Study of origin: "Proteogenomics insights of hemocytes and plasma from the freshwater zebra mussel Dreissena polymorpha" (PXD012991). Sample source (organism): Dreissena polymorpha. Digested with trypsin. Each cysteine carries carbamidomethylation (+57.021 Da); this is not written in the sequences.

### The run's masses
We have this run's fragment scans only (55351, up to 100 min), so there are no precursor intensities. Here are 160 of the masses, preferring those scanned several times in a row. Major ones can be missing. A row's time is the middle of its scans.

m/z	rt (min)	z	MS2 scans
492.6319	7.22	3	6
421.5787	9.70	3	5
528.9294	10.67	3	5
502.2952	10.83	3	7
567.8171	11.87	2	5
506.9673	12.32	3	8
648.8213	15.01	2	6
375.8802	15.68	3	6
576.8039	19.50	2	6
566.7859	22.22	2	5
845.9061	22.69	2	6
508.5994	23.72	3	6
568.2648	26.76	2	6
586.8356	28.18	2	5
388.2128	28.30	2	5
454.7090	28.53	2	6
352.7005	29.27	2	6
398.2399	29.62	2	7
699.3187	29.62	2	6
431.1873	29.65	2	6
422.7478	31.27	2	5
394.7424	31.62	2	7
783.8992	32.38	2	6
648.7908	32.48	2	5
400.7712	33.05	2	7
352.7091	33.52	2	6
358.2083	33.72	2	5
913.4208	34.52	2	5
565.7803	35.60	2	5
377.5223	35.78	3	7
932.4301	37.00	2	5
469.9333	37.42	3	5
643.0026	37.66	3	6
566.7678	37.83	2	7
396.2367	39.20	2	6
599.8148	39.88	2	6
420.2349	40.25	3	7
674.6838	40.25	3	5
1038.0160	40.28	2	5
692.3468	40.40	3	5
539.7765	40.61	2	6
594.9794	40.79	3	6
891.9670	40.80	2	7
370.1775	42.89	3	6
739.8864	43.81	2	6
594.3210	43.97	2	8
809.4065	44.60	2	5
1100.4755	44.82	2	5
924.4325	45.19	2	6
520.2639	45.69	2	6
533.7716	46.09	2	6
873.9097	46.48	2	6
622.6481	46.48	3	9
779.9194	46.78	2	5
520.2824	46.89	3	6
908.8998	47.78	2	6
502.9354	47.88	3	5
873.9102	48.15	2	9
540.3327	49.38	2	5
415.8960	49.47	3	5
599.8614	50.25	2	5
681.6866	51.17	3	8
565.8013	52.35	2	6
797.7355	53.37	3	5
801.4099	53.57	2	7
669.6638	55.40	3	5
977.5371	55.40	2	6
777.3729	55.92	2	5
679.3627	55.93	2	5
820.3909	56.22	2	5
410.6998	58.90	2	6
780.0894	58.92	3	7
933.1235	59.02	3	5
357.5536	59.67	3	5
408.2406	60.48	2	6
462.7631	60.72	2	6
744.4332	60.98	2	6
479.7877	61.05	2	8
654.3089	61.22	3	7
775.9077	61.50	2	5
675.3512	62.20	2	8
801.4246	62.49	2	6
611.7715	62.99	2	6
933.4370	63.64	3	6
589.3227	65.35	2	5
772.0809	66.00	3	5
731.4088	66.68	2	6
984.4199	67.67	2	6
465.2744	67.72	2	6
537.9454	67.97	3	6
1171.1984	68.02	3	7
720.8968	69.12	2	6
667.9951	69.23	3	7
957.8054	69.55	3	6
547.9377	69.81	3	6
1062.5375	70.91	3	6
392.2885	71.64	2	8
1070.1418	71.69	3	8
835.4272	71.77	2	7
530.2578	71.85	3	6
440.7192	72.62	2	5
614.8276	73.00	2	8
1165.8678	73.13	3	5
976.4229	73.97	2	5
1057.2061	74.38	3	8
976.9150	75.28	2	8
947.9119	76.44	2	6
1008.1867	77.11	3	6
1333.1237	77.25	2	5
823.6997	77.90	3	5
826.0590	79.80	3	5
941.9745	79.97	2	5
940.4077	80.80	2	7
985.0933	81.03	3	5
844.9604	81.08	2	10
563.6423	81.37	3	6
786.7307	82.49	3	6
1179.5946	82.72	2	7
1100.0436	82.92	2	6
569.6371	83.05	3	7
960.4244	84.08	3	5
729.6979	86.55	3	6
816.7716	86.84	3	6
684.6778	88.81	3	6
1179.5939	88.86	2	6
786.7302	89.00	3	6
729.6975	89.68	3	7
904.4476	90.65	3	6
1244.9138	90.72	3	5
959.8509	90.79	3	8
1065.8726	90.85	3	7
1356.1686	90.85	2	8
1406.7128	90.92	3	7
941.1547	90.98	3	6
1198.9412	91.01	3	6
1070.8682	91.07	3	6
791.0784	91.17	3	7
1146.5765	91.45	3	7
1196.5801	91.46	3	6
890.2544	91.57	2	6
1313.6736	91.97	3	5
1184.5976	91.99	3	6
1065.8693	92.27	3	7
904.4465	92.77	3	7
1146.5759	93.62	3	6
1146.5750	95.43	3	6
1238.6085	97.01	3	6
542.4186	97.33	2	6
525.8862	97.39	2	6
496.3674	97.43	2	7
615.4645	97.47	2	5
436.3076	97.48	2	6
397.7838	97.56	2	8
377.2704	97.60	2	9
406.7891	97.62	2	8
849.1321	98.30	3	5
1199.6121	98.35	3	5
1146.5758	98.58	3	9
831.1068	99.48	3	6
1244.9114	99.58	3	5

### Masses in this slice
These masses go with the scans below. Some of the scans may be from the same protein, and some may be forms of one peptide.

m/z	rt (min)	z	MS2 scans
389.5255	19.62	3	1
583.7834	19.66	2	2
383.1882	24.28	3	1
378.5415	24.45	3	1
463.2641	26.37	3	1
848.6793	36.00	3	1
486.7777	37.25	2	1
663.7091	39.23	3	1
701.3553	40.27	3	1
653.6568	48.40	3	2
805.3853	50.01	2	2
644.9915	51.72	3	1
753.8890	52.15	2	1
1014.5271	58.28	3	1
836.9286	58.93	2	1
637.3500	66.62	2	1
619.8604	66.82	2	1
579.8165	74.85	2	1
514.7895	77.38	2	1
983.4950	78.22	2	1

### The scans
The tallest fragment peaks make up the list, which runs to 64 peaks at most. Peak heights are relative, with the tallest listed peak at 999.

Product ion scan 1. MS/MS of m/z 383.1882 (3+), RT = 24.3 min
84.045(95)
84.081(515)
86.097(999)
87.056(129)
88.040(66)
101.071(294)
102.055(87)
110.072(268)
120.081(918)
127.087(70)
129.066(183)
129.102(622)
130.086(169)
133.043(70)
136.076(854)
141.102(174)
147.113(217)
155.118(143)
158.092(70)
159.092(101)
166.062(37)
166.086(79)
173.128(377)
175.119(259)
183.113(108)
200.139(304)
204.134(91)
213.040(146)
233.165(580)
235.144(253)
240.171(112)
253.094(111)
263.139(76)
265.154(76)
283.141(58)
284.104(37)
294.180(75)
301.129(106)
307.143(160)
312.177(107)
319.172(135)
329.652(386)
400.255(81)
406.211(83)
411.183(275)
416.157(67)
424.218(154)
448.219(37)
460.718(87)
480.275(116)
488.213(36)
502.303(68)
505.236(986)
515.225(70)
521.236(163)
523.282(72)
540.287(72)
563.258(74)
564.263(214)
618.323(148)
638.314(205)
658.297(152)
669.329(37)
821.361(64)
Ranking:
#1 NIVYHDVCK | strong, 90%
Source protein: Glyoxylate reductase/hydroxypyruvate reductase (DPMN_168429, A0A9D4IZM8)
Peak assignments: 84.08 is imm. K-NH3; 86.10 is imm. L/I; 87.06 is a1; 88.04 is imm. D; 110.07 is imm. H; 129.10 is y1-H2O; 130.09 is y1-NH3; 133.04 is imm. C(cam); 136.08 is imm. Y; 147.11 is y1; 200.14 is a2; 307.14 is y2; 329.65 is y5++; 406.21 is y3; 411.18 is y6++; 416.16 is internal YHD; 460.72 is y7++; 515.23 is internal VYHD; 521.24 is y4; 658.30 is y5; 821.36 is y6

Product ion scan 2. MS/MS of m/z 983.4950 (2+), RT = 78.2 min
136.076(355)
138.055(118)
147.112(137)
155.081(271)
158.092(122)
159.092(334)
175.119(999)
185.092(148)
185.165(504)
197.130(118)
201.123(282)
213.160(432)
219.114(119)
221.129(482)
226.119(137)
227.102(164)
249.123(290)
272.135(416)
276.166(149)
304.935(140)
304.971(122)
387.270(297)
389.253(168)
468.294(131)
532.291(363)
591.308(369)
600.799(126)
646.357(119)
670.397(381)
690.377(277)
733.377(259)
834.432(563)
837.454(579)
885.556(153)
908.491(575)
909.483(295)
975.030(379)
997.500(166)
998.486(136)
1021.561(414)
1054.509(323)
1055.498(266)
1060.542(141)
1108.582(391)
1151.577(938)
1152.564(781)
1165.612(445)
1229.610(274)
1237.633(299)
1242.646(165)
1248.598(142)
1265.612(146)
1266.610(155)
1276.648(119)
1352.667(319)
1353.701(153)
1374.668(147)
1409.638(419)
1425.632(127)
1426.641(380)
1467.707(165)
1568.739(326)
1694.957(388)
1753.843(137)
Ranking:
#1 IVANTDDESLAFVSDLTR | very strong, 99%
Source protein: beta-N-acetylhexosaminidase (DPMN_014260, A0A9D4S4I1)
Peak assignments: 158.09 is y1-NH3; 175.12 is y1; 185.17 is a2; 213.16 is b2; 276.17 is y2; 389.25 is y3; 591.31 is y5; 690.38 is y6; 837.45 is y7; 908.49 is y8; 1021.56 is y9; 1108.58 is y10; 1237.63 is y11; 1352.67 is y12; 1467.71 is y13; 1568.74 is y14; 1753.84 is y16
Likely also present: TFDDVKPGSIVTFICNPGYTSSGDLVR/3 at m/z 982.48, with 249.12 is b2; 387.27 is y3; 834.43 is y8; 997.50 is y9; 1054.51 is y10; 1265.61 is y12; 1425.63 is y13

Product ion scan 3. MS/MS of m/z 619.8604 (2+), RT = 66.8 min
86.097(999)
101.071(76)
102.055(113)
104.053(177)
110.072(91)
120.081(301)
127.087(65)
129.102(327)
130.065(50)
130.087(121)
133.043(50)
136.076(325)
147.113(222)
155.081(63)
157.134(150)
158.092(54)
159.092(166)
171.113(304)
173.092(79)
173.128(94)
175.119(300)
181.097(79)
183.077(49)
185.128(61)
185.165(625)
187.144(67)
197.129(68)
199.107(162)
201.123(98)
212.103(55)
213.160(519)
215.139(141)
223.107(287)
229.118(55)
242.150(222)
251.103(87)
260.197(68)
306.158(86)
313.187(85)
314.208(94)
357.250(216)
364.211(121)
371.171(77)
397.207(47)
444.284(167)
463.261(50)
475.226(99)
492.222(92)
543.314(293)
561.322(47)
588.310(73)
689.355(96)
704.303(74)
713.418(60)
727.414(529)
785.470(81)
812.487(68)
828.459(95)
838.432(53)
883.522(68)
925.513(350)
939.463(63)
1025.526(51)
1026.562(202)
Ranking:
#1 VLTPTPWSPLK | very strong, 99%
Source protein: NIPSNAP domain-containing protein (DPMN_162890, A0A9D4ITY3)
Peak assignments: 86.10 is imm. L/I; 129.10 is y1-H2O; 130.09 is y1-NH3; 147.11 is y1; 159.09 is imm. W; 171.11 is internal TP-CO; 181.10 is internal TP-H2O; 185.17 is a2; 187.14 is internal LT-CO; 197.13 is internal LT-H2O; 199.11 is internal TP; 213.16 is b2; 215.14 is internal LT; 260.20 is y2; 314.21 is b3; 357.25 is y3; 364.21 is y6++; 371.17 is internal PWS; 397.21 is internal TPTP; 444.28 is y4; 463.26 is y8++; 561.32 is y10-H2O++; 727.41 is y6; 828.46 is y7; 925.51 is y8; 1026.56 is y9

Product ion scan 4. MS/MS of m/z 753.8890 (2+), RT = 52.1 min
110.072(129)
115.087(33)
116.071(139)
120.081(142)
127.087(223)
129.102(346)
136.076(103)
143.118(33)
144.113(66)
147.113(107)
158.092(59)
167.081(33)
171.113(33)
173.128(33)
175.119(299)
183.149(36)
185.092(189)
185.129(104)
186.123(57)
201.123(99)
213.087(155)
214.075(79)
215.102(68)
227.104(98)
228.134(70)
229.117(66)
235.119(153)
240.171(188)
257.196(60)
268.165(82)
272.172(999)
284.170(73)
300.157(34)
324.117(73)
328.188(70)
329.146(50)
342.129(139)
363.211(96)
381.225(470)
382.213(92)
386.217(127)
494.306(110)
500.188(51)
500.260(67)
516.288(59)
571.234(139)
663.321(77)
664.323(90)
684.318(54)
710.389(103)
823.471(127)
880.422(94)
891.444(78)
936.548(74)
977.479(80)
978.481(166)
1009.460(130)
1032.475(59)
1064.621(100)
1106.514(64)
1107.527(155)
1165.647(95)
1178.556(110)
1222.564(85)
Ranking:
#1 DPETGAIITDIPHK | strong, 90%
Source protein: Uncharacterized protein (DPMN_037781, A0A9D4ME16)
Peak assignments: 110.07 is imm. H; 129.10 is y1-H2O; 147.11 is y1; 185.09 is a2; 213.09 is b2; 284.17 is y2; 324.12 is b3-H2O; 342.13 is b3; 363.21 is y3-H2O; 381.23 is y3; 494.31 is y4; 571.23 is b6; 684.32 is b7; 710.39 is y6; 823.47 is y7; 936.55 is y8; 1064.62 is y10; 1165.65 is y11

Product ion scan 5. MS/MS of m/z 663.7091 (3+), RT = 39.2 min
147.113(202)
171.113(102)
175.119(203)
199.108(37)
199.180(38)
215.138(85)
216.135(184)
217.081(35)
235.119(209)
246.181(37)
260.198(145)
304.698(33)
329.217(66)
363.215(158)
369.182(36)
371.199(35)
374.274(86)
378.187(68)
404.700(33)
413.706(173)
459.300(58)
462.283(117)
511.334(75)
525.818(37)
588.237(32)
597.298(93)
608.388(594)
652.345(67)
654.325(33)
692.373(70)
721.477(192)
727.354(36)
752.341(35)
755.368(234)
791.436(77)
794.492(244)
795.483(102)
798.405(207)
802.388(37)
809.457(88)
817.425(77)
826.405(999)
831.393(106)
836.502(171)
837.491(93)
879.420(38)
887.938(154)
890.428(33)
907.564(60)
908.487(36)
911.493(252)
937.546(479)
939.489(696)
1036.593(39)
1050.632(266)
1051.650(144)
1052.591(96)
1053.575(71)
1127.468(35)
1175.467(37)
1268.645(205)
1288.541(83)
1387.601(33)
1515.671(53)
Ranking:
#1 VRDPETGAIITDIPHKVK | very strong, 99%
Source protein: Uncharacterized protein (DPMN_037781, A0A9D4ME16)
Peak assignments: 147.11 is y1; 215.14 is internal IT; 217.08 is internal TD; 235.12 is internal PH; 246.18 is y2; 304.70 is y5++; 363.22 is internal PHK; 369.18 is b7-H2O++; 374.27 is y3; 378.19 is b7++; 404.70 is b8-H2O++; 413.71 is b8++; 462.28 is internal PHKV; 511.33 is y4; 525.82 is y9++; 597.30 is b5; 608.39 is y5; 721.48 is y6; 755.37 is b7; 798.41 is a8; 826.41 is b8; 836.50 is y7; 911.49 is a9; 937.55 is y8; 939.49 is b9; 1050.63 is y9; 1268.65 is b12

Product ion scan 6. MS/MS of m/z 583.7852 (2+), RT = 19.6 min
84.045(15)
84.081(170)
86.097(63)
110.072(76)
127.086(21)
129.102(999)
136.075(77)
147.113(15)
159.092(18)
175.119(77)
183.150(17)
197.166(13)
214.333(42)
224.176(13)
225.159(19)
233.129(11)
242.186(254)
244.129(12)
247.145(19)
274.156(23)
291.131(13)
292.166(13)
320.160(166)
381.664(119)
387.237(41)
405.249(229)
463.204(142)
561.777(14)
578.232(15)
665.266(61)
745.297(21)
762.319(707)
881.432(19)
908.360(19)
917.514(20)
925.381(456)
Ranking:
#1 LKYPSDCQR | very strong, 99%
Source protein: Uncharacterized protein (DPMN_037781, A0A9D4ME16)
Peak assignments: 84.05 is imm. Q-NH3; 84.08 is imm. K-NH3; 86.10 is imm. L/I; 136.08 is imm. Y; 175.12 is y1; 224.18 is b2-H2O; 225.16 is b2-NH3; 242.19 is b2; 292.17 is internal KY; 381.66 is y6++; 387.24 is b3-H2O; 405.25 is b3; 463.20 is y3; 578.23 is y4; 665.27 is y5; 745.30 is y6-NH3; 762.32 is y6; 908.36 is y7-NH3; 925.38 is y7

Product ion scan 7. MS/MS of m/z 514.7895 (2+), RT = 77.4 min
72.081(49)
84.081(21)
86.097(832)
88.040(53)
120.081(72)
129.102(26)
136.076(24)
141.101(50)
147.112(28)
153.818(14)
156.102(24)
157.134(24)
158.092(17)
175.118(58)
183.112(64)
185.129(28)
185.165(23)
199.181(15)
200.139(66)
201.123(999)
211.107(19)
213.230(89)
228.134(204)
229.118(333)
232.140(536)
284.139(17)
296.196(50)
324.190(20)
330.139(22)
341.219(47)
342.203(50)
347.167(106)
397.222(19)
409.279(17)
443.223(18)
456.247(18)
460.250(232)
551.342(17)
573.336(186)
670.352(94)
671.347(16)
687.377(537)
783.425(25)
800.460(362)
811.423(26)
Ranking:
#1 DIINILN(+0.98)GR | very strong, 99%
Source protein: Uncharacterized protein (DPMN_037781, A0A9D4ME16)
Peak assignments: 86.10 is imm. L/I; 88.04 is a1; 158.09 is y1-NH3; 175.12 is y1; 200.14 is internal IN-CO; 201.12 is a2; 211.11 is b2-H2O; 228.13 is internal IN; 229.12 is b2; 232.14 is y2; 324.19 is b3-H2O; 330.14 is y3-NH3; 341.22 is internal IIN; 342.20 is b3; 347.17 is y3; 443.22 is y4-NH3; 456.25 is b4; 460.25 is y4; 573.34 is y5; 670.35 is y6-NH3; 687.38 is y6; 800.46 is y7

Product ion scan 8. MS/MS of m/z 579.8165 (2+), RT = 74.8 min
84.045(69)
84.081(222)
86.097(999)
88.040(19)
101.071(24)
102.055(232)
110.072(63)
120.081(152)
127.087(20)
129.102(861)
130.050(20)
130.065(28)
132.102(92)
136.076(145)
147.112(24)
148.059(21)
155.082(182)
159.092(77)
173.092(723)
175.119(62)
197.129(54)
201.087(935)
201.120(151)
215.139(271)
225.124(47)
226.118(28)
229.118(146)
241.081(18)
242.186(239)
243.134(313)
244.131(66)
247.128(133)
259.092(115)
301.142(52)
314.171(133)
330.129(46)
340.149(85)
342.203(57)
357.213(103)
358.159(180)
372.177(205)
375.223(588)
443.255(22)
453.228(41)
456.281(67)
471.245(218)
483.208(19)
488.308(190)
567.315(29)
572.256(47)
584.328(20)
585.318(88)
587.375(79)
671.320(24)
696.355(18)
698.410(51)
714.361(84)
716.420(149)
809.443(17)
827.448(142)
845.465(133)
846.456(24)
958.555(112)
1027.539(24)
Ranking:
#1 AELEEVIKDI | very strong, 99%
Source protein: Proteasome subunit alpha type (DPMN_004024, A0A9D4RSL6)
Peak assignments: 84.05 is imm. E-H2O; 84.08 is imm. K-NH3; 86.10 is imm. L/I; 88.04 is imm. D; 102.06 is imm. E; 132.10 is y1; 173.09 is a2; 201.09 is b2; 215.14 is internal EL-CO; 225.12 is internal EL-H2O; 229.12 is y2-H2O; 241.08 is internal EE-H2O; 242.19 is internal IK; 243.13 is internal EL; 244.13 is internal KD; 247.13 is y2; 259.09 is internal EE; 314.17 is b3; 340.15 is internal EEV-H2O; 342.20 is internal EVI; 357.21 is y3-H2O; 358.16 is internal EEV; 372.18 is internal ELE; 375.22 is y3; 456.28 is internal VIKD; 471.25 is internal LEEV; 488.31 is y4; 572.26 is b5; 587.38 is y5; 671.32 is b6; 698.41 is y6-H2O; 716.42 is y6; 827.45 is y7-H2O; 845.47 is y7; 958.56 is y8; 1027.54 is b9

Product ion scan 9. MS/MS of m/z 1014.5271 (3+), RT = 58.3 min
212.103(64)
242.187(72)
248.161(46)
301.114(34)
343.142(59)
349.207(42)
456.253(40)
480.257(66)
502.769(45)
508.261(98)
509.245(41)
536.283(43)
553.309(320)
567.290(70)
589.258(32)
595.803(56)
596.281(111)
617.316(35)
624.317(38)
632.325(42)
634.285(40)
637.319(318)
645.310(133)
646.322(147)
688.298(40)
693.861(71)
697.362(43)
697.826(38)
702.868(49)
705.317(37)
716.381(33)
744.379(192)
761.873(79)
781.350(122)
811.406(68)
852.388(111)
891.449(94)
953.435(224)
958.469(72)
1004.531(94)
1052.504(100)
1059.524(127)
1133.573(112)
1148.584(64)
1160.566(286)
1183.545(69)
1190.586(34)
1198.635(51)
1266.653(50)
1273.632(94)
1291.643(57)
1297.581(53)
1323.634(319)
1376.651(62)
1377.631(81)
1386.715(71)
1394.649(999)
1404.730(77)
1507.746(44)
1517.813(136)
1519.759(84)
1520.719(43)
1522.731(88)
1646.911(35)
Ranking:
#1 CALVVSAAFCVLIGPYQWLKGSTIDDR isolated at M+2 | weak, 60%
#2 something else | weak, 40%
Source protein: Uncharacterized protein (DPMN_007197, A0A9D4RY63), if the peptide is right
Peak assignments: 502.77 is y9++; 595.80 is y10++; 891.45 is y8; 1004.53 is y9; 1273.63 is b12-H2O; 1291.64 is b12; 1386.72 is b13-H2O; 1404.73 is b13

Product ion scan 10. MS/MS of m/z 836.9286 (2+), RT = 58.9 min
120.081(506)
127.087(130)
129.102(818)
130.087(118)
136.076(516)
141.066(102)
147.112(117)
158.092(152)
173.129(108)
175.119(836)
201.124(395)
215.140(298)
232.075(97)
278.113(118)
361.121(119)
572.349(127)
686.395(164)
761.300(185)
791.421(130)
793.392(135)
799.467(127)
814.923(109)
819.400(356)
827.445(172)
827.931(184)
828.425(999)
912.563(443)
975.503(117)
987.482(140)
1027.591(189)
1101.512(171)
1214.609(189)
Ranking:
#1 GNGTCRDIINILNGR | very strong, 99%
Source protein: Uncharacterized protein (DPMN_037781, A0A9D4ME16)
Peak assignments: 158.09 is y1-NH3; 175.12 is y1; 572.35 is y5; 686.40 is y6; 761.30 is b7; 827.93 is precursor-H2O++; 828.43 is precursor-NH3++; 912.56 is y8; 1027.59 is y9; 1101.51 is b10

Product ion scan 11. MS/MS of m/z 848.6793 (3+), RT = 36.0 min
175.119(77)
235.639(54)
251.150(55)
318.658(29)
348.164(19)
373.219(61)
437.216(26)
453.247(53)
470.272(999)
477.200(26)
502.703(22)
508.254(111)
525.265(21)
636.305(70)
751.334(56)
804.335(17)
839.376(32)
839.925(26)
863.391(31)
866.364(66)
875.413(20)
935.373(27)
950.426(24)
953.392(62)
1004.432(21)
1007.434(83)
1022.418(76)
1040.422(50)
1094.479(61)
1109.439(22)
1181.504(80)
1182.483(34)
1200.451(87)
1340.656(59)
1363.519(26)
Ranking:
#1 HLDAAQDDSSCYSSGSDYDPPTR | very strong, 99%
Source protein: La-related protein 6 (DPMN_107588, A0A9D4QK00)
Peak assignments: 175.12 is y1; 235.64 is y4++; 251.15 is b2; 318.66 is b6++; 348.16 is b3-H2O; 373.22 is y3; 437.22 is b4; 453.25 is y4-NH3; 470.27 is y4; 477.20 is b9++; 508.25 is b5; 636.31 is b6; 751.33 is b7; 863.39 is y7; 866.36 is b8; 935.37 is b9-H2O; 950.43 is y8; 953.39 is b9; 1007.43 is y9; 1022.42 is b10-H2O; 1040.42 is b10; 1094.48 is y10; 1181.50 is y11; 1200.45 is b11; 1363.52 is b12

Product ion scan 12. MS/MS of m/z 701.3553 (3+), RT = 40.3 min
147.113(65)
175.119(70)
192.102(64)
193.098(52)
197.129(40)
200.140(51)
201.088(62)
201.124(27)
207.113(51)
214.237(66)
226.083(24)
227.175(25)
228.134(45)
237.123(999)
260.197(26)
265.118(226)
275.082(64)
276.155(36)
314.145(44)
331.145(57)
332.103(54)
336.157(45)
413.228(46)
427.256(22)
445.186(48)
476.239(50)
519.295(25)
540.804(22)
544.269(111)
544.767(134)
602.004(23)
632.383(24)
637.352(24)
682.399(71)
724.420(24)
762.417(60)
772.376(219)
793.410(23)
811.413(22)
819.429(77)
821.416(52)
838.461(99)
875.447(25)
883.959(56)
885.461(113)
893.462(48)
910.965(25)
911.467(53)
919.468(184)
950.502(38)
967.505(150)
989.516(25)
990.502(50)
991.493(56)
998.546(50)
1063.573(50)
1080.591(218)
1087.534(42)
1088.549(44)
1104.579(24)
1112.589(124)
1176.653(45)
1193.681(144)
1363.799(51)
Ranking:
#1 TYAENCGLIIENGRNHLK | very strong, 99%
Source protein: Uncharacterized protein (DPMN_037781, A0A9D4ME16)
Peak assignments: 147.11 is y1; 201.09 is internal AE; 227.18 is internal LI; 237.12 is a2; 260.20 is y2; 265.12 is b2; 275.08 is internal NC; 331.15 is internal CGL; 332.10 is internal NCG; 336.16 is b3; 445.19 is internal NCGL; 540.80 is y9++; 682.40 is y12++; 724.42 is y6; 762.42 is y13++; 819.43 is y14++; 838.46 is y7; 875.45 is y15-NH3++; 883.96 is y15++; 910.97 is y16-NH3++; 911.47 is y16-NH3++ isotope; 919.47 is y16++; 967.51 is y8; 1063.57 is y9-NH3; 1080.59 is y9; 1176.65 is y10-NH3; 1193.68 is y10; 1363.80 is y12

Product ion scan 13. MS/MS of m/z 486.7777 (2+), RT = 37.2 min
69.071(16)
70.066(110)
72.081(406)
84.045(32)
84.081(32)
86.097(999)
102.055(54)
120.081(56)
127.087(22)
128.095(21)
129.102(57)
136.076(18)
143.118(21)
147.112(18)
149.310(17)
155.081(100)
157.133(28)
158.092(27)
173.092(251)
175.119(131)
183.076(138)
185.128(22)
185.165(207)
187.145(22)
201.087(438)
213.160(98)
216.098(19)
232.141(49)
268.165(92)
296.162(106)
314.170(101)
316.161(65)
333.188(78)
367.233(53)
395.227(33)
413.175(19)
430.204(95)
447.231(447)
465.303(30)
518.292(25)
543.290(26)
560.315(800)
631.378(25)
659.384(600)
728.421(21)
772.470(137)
Ranking:
#1 EAIVINTGR | very strong, 99%
Source protein: Glyoxylate reductase/hydroxypyruvate reductase (DPMN_168429, A0A9D4IZM8)
Peak assignments: 72.08 is imm. V; 84.05 is imm. E-H2O; 86.10 is imm. L/I; 102.06 is a1; 157.13 is internal AI-CO; 158.09 is y1-NH3; 173.09 is a2; 175.12 is y1; 183.08 is b2-H2O; 185.13 is internal AI; 185.17 is internal IV-CO; 201.09 is b2; 213.16 is internal IV; 216.10 is internal NT; 232.14 is y2; 296.16 is b3-H2O; 314.17 is b3; 316.16 is y3-NH3; 333.19 is y3; 395.23 is b4-H2O; 430.20 is y4-NH3; 447.23 is y4; 543.29 is y5-NH3; 560.32 is y5; 659.38 is y6; 772.47 is y7

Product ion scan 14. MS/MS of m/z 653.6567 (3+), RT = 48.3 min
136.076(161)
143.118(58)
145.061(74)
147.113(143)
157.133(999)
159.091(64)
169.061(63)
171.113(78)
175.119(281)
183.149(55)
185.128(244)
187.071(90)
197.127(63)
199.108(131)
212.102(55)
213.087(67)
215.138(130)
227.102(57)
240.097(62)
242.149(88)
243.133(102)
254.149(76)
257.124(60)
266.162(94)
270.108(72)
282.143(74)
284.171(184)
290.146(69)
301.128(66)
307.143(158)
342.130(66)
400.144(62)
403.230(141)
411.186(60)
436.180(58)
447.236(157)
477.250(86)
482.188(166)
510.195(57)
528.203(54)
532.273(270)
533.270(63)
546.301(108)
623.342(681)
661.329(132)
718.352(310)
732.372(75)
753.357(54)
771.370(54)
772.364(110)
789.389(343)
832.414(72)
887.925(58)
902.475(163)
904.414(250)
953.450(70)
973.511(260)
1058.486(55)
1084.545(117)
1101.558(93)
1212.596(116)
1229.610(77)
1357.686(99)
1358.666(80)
Ranking:
#1 AIGSGSEGAQQALQDVYHK | very strong, 99%
Source protein: Proteasome subunit alpha type (DPMN_004024, A0A9D4RSL6)
Peak assignments: 136.08 is imm. Y; 143.12 is internal IG-CO; 145.06 is internal GS; 147.11 is y1; 157.13 is a2; 169.06 is internal EG-H2O; 171.11 is internal IG; 185.13 is b2; 187.07 is internal EG; 242.15 is b3; 257.12 is internal QQ; 266.16 is y2-H2O; 284.17 is y2; 301.13 is internal YH; 447.24 is y3; 546.30 is y4; 661.33 is y5; 771.37 is y6-H2O; 772.36 is y6-NH3; 789.39 is y6; 887.93 is y17++; 902.48 is y7; 973.51 is y8; 1084.55 is y9-NH3; 1101.56 is y9; 1212.60 is y10-NH3; 1357.69 is y12

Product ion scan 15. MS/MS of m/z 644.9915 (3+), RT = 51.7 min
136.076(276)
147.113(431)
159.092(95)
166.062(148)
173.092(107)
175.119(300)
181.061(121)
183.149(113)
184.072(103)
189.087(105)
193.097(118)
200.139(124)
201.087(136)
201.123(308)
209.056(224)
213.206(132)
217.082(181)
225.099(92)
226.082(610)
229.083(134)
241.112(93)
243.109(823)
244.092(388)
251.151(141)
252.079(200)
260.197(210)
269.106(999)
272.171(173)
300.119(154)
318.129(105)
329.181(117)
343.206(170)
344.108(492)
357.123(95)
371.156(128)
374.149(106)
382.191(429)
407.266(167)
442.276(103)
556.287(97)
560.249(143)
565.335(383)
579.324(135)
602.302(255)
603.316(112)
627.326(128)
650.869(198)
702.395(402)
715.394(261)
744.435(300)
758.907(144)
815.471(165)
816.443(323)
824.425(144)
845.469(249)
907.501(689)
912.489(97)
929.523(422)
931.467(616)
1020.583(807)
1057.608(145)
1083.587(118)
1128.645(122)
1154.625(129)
Ranking: unassigned

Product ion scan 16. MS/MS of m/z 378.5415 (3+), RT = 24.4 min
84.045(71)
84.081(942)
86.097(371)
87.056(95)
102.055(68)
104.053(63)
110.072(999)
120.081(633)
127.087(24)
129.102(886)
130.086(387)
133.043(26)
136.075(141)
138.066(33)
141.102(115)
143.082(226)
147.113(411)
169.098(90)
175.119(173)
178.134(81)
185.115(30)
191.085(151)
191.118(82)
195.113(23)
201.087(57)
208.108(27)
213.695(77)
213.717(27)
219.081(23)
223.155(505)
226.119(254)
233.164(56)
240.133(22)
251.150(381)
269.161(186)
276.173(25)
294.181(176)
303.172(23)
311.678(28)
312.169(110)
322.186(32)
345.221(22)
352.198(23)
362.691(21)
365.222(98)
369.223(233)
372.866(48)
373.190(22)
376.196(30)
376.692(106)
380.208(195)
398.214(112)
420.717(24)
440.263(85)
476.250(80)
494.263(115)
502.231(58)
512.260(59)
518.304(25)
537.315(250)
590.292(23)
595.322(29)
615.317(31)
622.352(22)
Ranking:
#1 HIFNKEAFK | very strong, 99%
Source protein: Glyoxylate reductase/hydroxypyruvate reductase (DPMN_168429, A0A9D4IZM8)
Peak assignments: 84.05 is imm. E-H2O; 84.08 is imm. K-NH3; 86.10 is imm. L/I; 87.06 is imm. N; 102.06 is imm. E; 110.07 is imm. H; 120.08 is imm. F; 129.10 is y1-H2O; 130.09 is y1-NH3; 147.11 is y1; 201.09 is internal EA; 223.16 is a2; 251.15 is b2; 294.18 is y2; 303.17 is y5-NH3++; 311.68 is y5++; 312.17 is b5-NH3++; 365.22 is y3; 372.87 is precursor-NH3+++; 376.20 is b6-H2O++; 376.69 is b6-NH3++; 380.21 is b3-H2O; 398.21 is b3; 420.72 is b7++; 476.25 is y4-H2O; 494.26 is y4; 512.26 is b4; 622.35 is y5

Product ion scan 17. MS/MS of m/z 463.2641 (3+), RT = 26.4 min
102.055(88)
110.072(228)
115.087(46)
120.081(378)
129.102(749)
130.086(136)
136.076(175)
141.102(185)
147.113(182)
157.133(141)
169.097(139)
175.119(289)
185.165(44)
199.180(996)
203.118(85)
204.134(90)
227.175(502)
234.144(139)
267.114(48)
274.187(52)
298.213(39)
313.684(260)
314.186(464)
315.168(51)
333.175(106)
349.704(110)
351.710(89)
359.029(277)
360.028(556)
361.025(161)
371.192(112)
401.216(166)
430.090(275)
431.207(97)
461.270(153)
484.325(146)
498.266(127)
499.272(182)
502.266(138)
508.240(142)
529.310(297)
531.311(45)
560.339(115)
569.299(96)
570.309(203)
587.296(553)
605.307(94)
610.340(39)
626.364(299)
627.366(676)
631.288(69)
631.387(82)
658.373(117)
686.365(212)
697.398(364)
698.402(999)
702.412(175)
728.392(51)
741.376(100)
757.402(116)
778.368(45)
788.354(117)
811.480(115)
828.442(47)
Ranking:
#1 RMLEGVAAVKEGK | very strong, 99%
Source protein: Glyoxylate reductase/hydroxypyruvate reductase (DPMN_168429, A0A9D4IZM8)
Peak assignments: 102.06 is imm. E; 129.10 is y1-H2O; 130.09 is y1-NH3; 147.11 is y1; 204.13 is y2; 315.17 is y3-H2O; 333.18 is y3; 351.71 is y7++; 461.27 is y4; 560.34 is y5; 587.30 is b5; 658.37 is a6; 686.37 is b6; 702.41 is y7; 757.40 is b7; 828.44 is b8

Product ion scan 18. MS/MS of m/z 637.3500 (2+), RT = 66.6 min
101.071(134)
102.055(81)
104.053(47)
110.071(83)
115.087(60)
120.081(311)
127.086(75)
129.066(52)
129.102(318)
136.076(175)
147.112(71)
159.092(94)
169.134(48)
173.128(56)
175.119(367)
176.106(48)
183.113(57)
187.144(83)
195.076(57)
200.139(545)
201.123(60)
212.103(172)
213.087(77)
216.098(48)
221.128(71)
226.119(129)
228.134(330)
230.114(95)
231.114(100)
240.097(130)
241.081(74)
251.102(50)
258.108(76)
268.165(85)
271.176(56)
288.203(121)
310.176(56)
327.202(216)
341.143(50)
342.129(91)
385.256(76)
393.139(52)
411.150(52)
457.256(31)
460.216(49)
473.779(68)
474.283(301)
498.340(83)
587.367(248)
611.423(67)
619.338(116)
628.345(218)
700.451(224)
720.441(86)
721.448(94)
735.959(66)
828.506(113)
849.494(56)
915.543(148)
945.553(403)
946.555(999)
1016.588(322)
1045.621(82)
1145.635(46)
Ranking:
#1 QETSQLLWIR | very strong, 99%
Source protein: Uncharacterized protein (DPMN_174407, A0A9D4E7E1)
Peak assignments: 101.07 is a1; 102.06 is imm. E; 159.09 is imm. W; 175.12 is y1; 230.11 is a2; 240.10 is b2-H2O; 241.08 is b2-NH3; 258.11 is b2; 271.18 is y2-NH3; 288.20 is y2; 341.14 is b3-H2O; 342.13 is b3-NH3; 457.26 is y3-NH3; 474.28 is y3; 587.37 is y4; 628.35 is precursor-H2O++; 700.45 is y5; 828.51 is y6; 915.54 is y7; 1016.59 is y8; 1145.64 is y9

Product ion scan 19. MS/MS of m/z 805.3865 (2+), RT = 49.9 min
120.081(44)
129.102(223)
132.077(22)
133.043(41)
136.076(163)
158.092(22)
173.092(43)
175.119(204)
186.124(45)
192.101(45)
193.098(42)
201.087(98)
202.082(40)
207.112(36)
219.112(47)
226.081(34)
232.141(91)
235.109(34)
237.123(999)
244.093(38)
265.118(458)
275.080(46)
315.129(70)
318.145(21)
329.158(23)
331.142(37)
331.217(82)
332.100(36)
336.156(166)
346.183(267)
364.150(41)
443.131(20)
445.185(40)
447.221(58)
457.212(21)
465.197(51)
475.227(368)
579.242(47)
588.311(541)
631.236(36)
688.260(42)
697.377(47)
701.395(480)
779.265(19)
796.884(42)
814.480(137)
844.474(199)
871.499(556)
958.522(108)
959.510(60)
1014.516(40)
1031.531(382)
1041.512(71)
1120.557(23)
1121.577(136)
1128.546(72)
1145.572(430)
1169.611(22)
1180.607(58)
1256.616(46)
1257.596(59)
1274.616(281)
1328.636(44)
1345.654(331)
Compared with scan 12, this peptide measures about 492.29 Da lighter. Recurring here: that scan's b2 and b3. Moved by the same mass: that scan's y6 to 232.14 (y2 here), y7 to 346.18 (y3 here), y8 to 475.23 (y4 here), y9 to 588.31 (y5 here), y10 to 701.40 (y6 here).
Ranking:
#1 TYAENCGLIIENGR | very strong, 99%
Source protein: Uncharacterized protein (DPMN_037781, A0A9D4ME16)
Peak assignments: 133.04 is imm. C(cam); 136.08 is imm. Y; 158.09 is y1-NH3; 173.09 is internal AE-CO; 175.12 is y1; 201.09 is internal AE; 207.11 is internal YA-CO; 226.08 is internal EN-H2O; 232.14 is y2; 235.11 is internal YA; 237.12 is a2; 244.09 is internal EN; 265.12 is b2; 275.08 is internal NC; 315.13 is internal AEN; 318.15 is b3-H2O; 329.16 is y3-NH3; 331.14 is internal CGL; 332.10 is internal NCG; 336.16 is b3; 346.18 is y3; 364.15 is internal YAE; 445.19 is internal NCGL; 457.21 is y4-H2O; 465.20 is b4; 475.23 is y4; 579.24 is b5; 588.31 is y5; 701.40 is y6; 779.27 is b7-NH3; 814.48 is y7; 871.50 is y8; 1031.53 is y9; 1128.55 is y10-NH3; 1145.57 is y10; 1256.62 is y11-H2O; 1257.60 is y11-NH3; 1274.62 is y11; 1328.64 is y12-NH3; 1345.65 is y12

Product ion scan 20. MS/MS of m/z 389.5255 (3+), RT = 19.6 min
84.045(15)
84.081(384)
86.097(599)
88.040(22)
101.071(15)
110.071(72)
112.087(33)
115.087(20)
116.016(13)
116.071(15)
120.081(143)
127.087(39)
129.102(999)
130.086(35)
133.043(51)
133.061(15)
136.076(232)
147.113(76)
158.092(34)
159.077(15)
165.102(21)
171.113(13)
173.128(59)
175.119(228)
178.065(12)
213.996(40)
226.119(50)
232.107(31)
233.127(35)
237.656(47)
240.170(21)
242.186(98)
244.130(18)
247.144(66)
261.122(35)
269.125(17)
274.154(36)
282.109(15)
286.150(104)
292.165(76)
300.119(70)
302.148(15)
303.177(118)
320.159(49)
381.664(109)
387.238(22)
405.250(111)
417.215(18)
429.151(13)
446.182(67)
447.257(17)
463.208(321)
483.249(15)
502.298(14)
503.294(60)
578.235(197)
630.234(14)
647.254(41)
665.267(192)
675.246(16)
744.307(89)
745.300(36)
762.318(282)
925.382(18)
Same neutral mass as scan 6, in a different charge state and at about the same time. Recurring here: scan 6's b3, y1, y3, y4, y5, y6, y6++ and y7.
Ranking:
#1 LKYPSDCQR | very strong, 99%
Source protein: Uncharacterized protein (DPMN_037781, A0A9D4ME16)
Peak assignments: 84.05 is imm. Q-NH3; 84.08 is imm. K-NH3; 86.10 is imm. L/I; 88.04 is imm. D; 101.07 is imm. Q; 112.09 is imm. R-NH3; 133.04 is imm. C(cam); 136.08 is imm. Y; 158.09 is y1-NH3; 175.12 is y1; 232.11 is y3++; 233.13 is internal YP-CO; 242.19 is b2; 261.12 is internal YP; 282.11 is internal PSD-H2O; 286.15 is y2-NH3; 292.17 is internal KY; 300.12 is internal PSD; 303.18 is y2; 381.66 is y6++; 387.24 is b3-H2O; 405.25 is b3; 446.18 is y3-NH3; 463.21 is y3; 502.30 is b4; 578.24 is y4; 647.25 is y5-H2O; 665.27 is y5; 744.31 is y6-H2O; 745.30 is y6-NH3; 762.32 is y6; 925.38 is y7

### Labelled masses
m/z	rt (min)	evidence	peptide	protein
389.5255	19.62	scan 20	LKYPSDCQR	Uncharacterized protein (A0A9D4ME16)
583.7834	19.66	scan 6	LKYPSDCQR	Uncharacterized protein (A0A9D4ME16)
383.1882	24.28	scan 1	NIVYHDVCK	Glyoxylate reductase/hydroxypyruvate reductase (A0A9D4IZM8)
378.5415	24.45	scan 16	HIFNKEAFK	Glyoxylate reductase/hydroxypyruvate reductase (A0A9D4IZM8)
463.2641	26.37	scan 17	RMLEGVAAVKEGK	Glyoxylate reductase/hydroxypyruvate reductase (A0A9D4IZM8)
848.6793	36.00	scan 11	HLDAAQDDSSCYSSGSDYDPPTR	La-related protein 6 (A0A9D4QK00)
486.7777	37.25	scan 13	EAIVINTGR	Glyoxylate reductase/hydroxypyruvate reductase (A0A9D4IZM8)
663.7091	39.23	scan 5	VRDPETGAIITDIPHKVK	Uncharacterized protein (A0A9D4ME16)
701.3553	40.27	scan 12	TYAENCGLIIENGRNHLK	Uncharacterized protein (A0A9D4ME16)
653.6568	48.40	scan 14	AIGSGSEGAQQALQDVYHK	Proteasome subunit alpha type (A0A9D4RSL6)
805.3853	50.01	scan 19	TYAENCGLIIENGR	Uncharacterized protein (A0A9D4ME16)
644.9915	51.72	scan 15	unlabelled	-
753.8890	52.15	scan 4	DPETGAIITDIPHK	Uncharacterized protein (A0A9D4ME16)
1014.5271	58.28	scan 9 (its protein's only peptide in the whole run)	CALVVSAAFCVLIGPYQWLKGSTIDDR isolated at M+2 (uncertain)	Uncharacterized protein (A0A9D4RY63), if the peptide is right (rests on one peptide)
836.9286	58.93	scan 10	GNGTCRDIINILNGR	Uncharacterized protein (A0A9D4ME16)
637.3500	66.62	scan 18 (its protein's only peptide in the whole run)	QETSQLLWIR	Uncharacterized protein (A0A9D4E7E1) (rests on one peptide)
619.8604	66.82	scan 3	VLTPTPWSPLK	NIPSNAP domain-containing protein (A0A9D4ITY3)
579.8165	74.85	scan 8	AELEEVIKDI	Proteasome subunit alpha type (A0A9D4RSL6)
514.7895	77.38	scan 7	DIINILN(+0.98)GR	Uncharacterized protein (A0A9D4ME16)
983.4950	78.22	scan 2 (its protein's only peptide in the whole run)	IVANTDDESLAFVSDLTR	beta-N-acetylhexosaminidase (A0A9D4S4I1) (rests on one peptide)

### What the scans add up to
- Scans 1, 13, 16 and 17: 4 peptides of Glyoxylate reductase/hydroxypyruvate reductase (DPMN_168429, A0A9D4IZM8). These scans cover residues 123-135, 177-185, 221-229 and 234-242 of its 325 residues.
- Scans 4, 5, 6, 7, 10, 12, 19 and 20: 7 peptides of Uncharacterized protein (DPMN_037781, A0A9D4ME16). These scans cover residues 50-58 and 63-113 of its 133 residues.
- Scans 8 and 14: 2 peptides of Proteasome subunit alpha type (DPMN_004024, A0A9D4RSL6). These scans cover residues 169-187 and 232-241 of its 241 residues.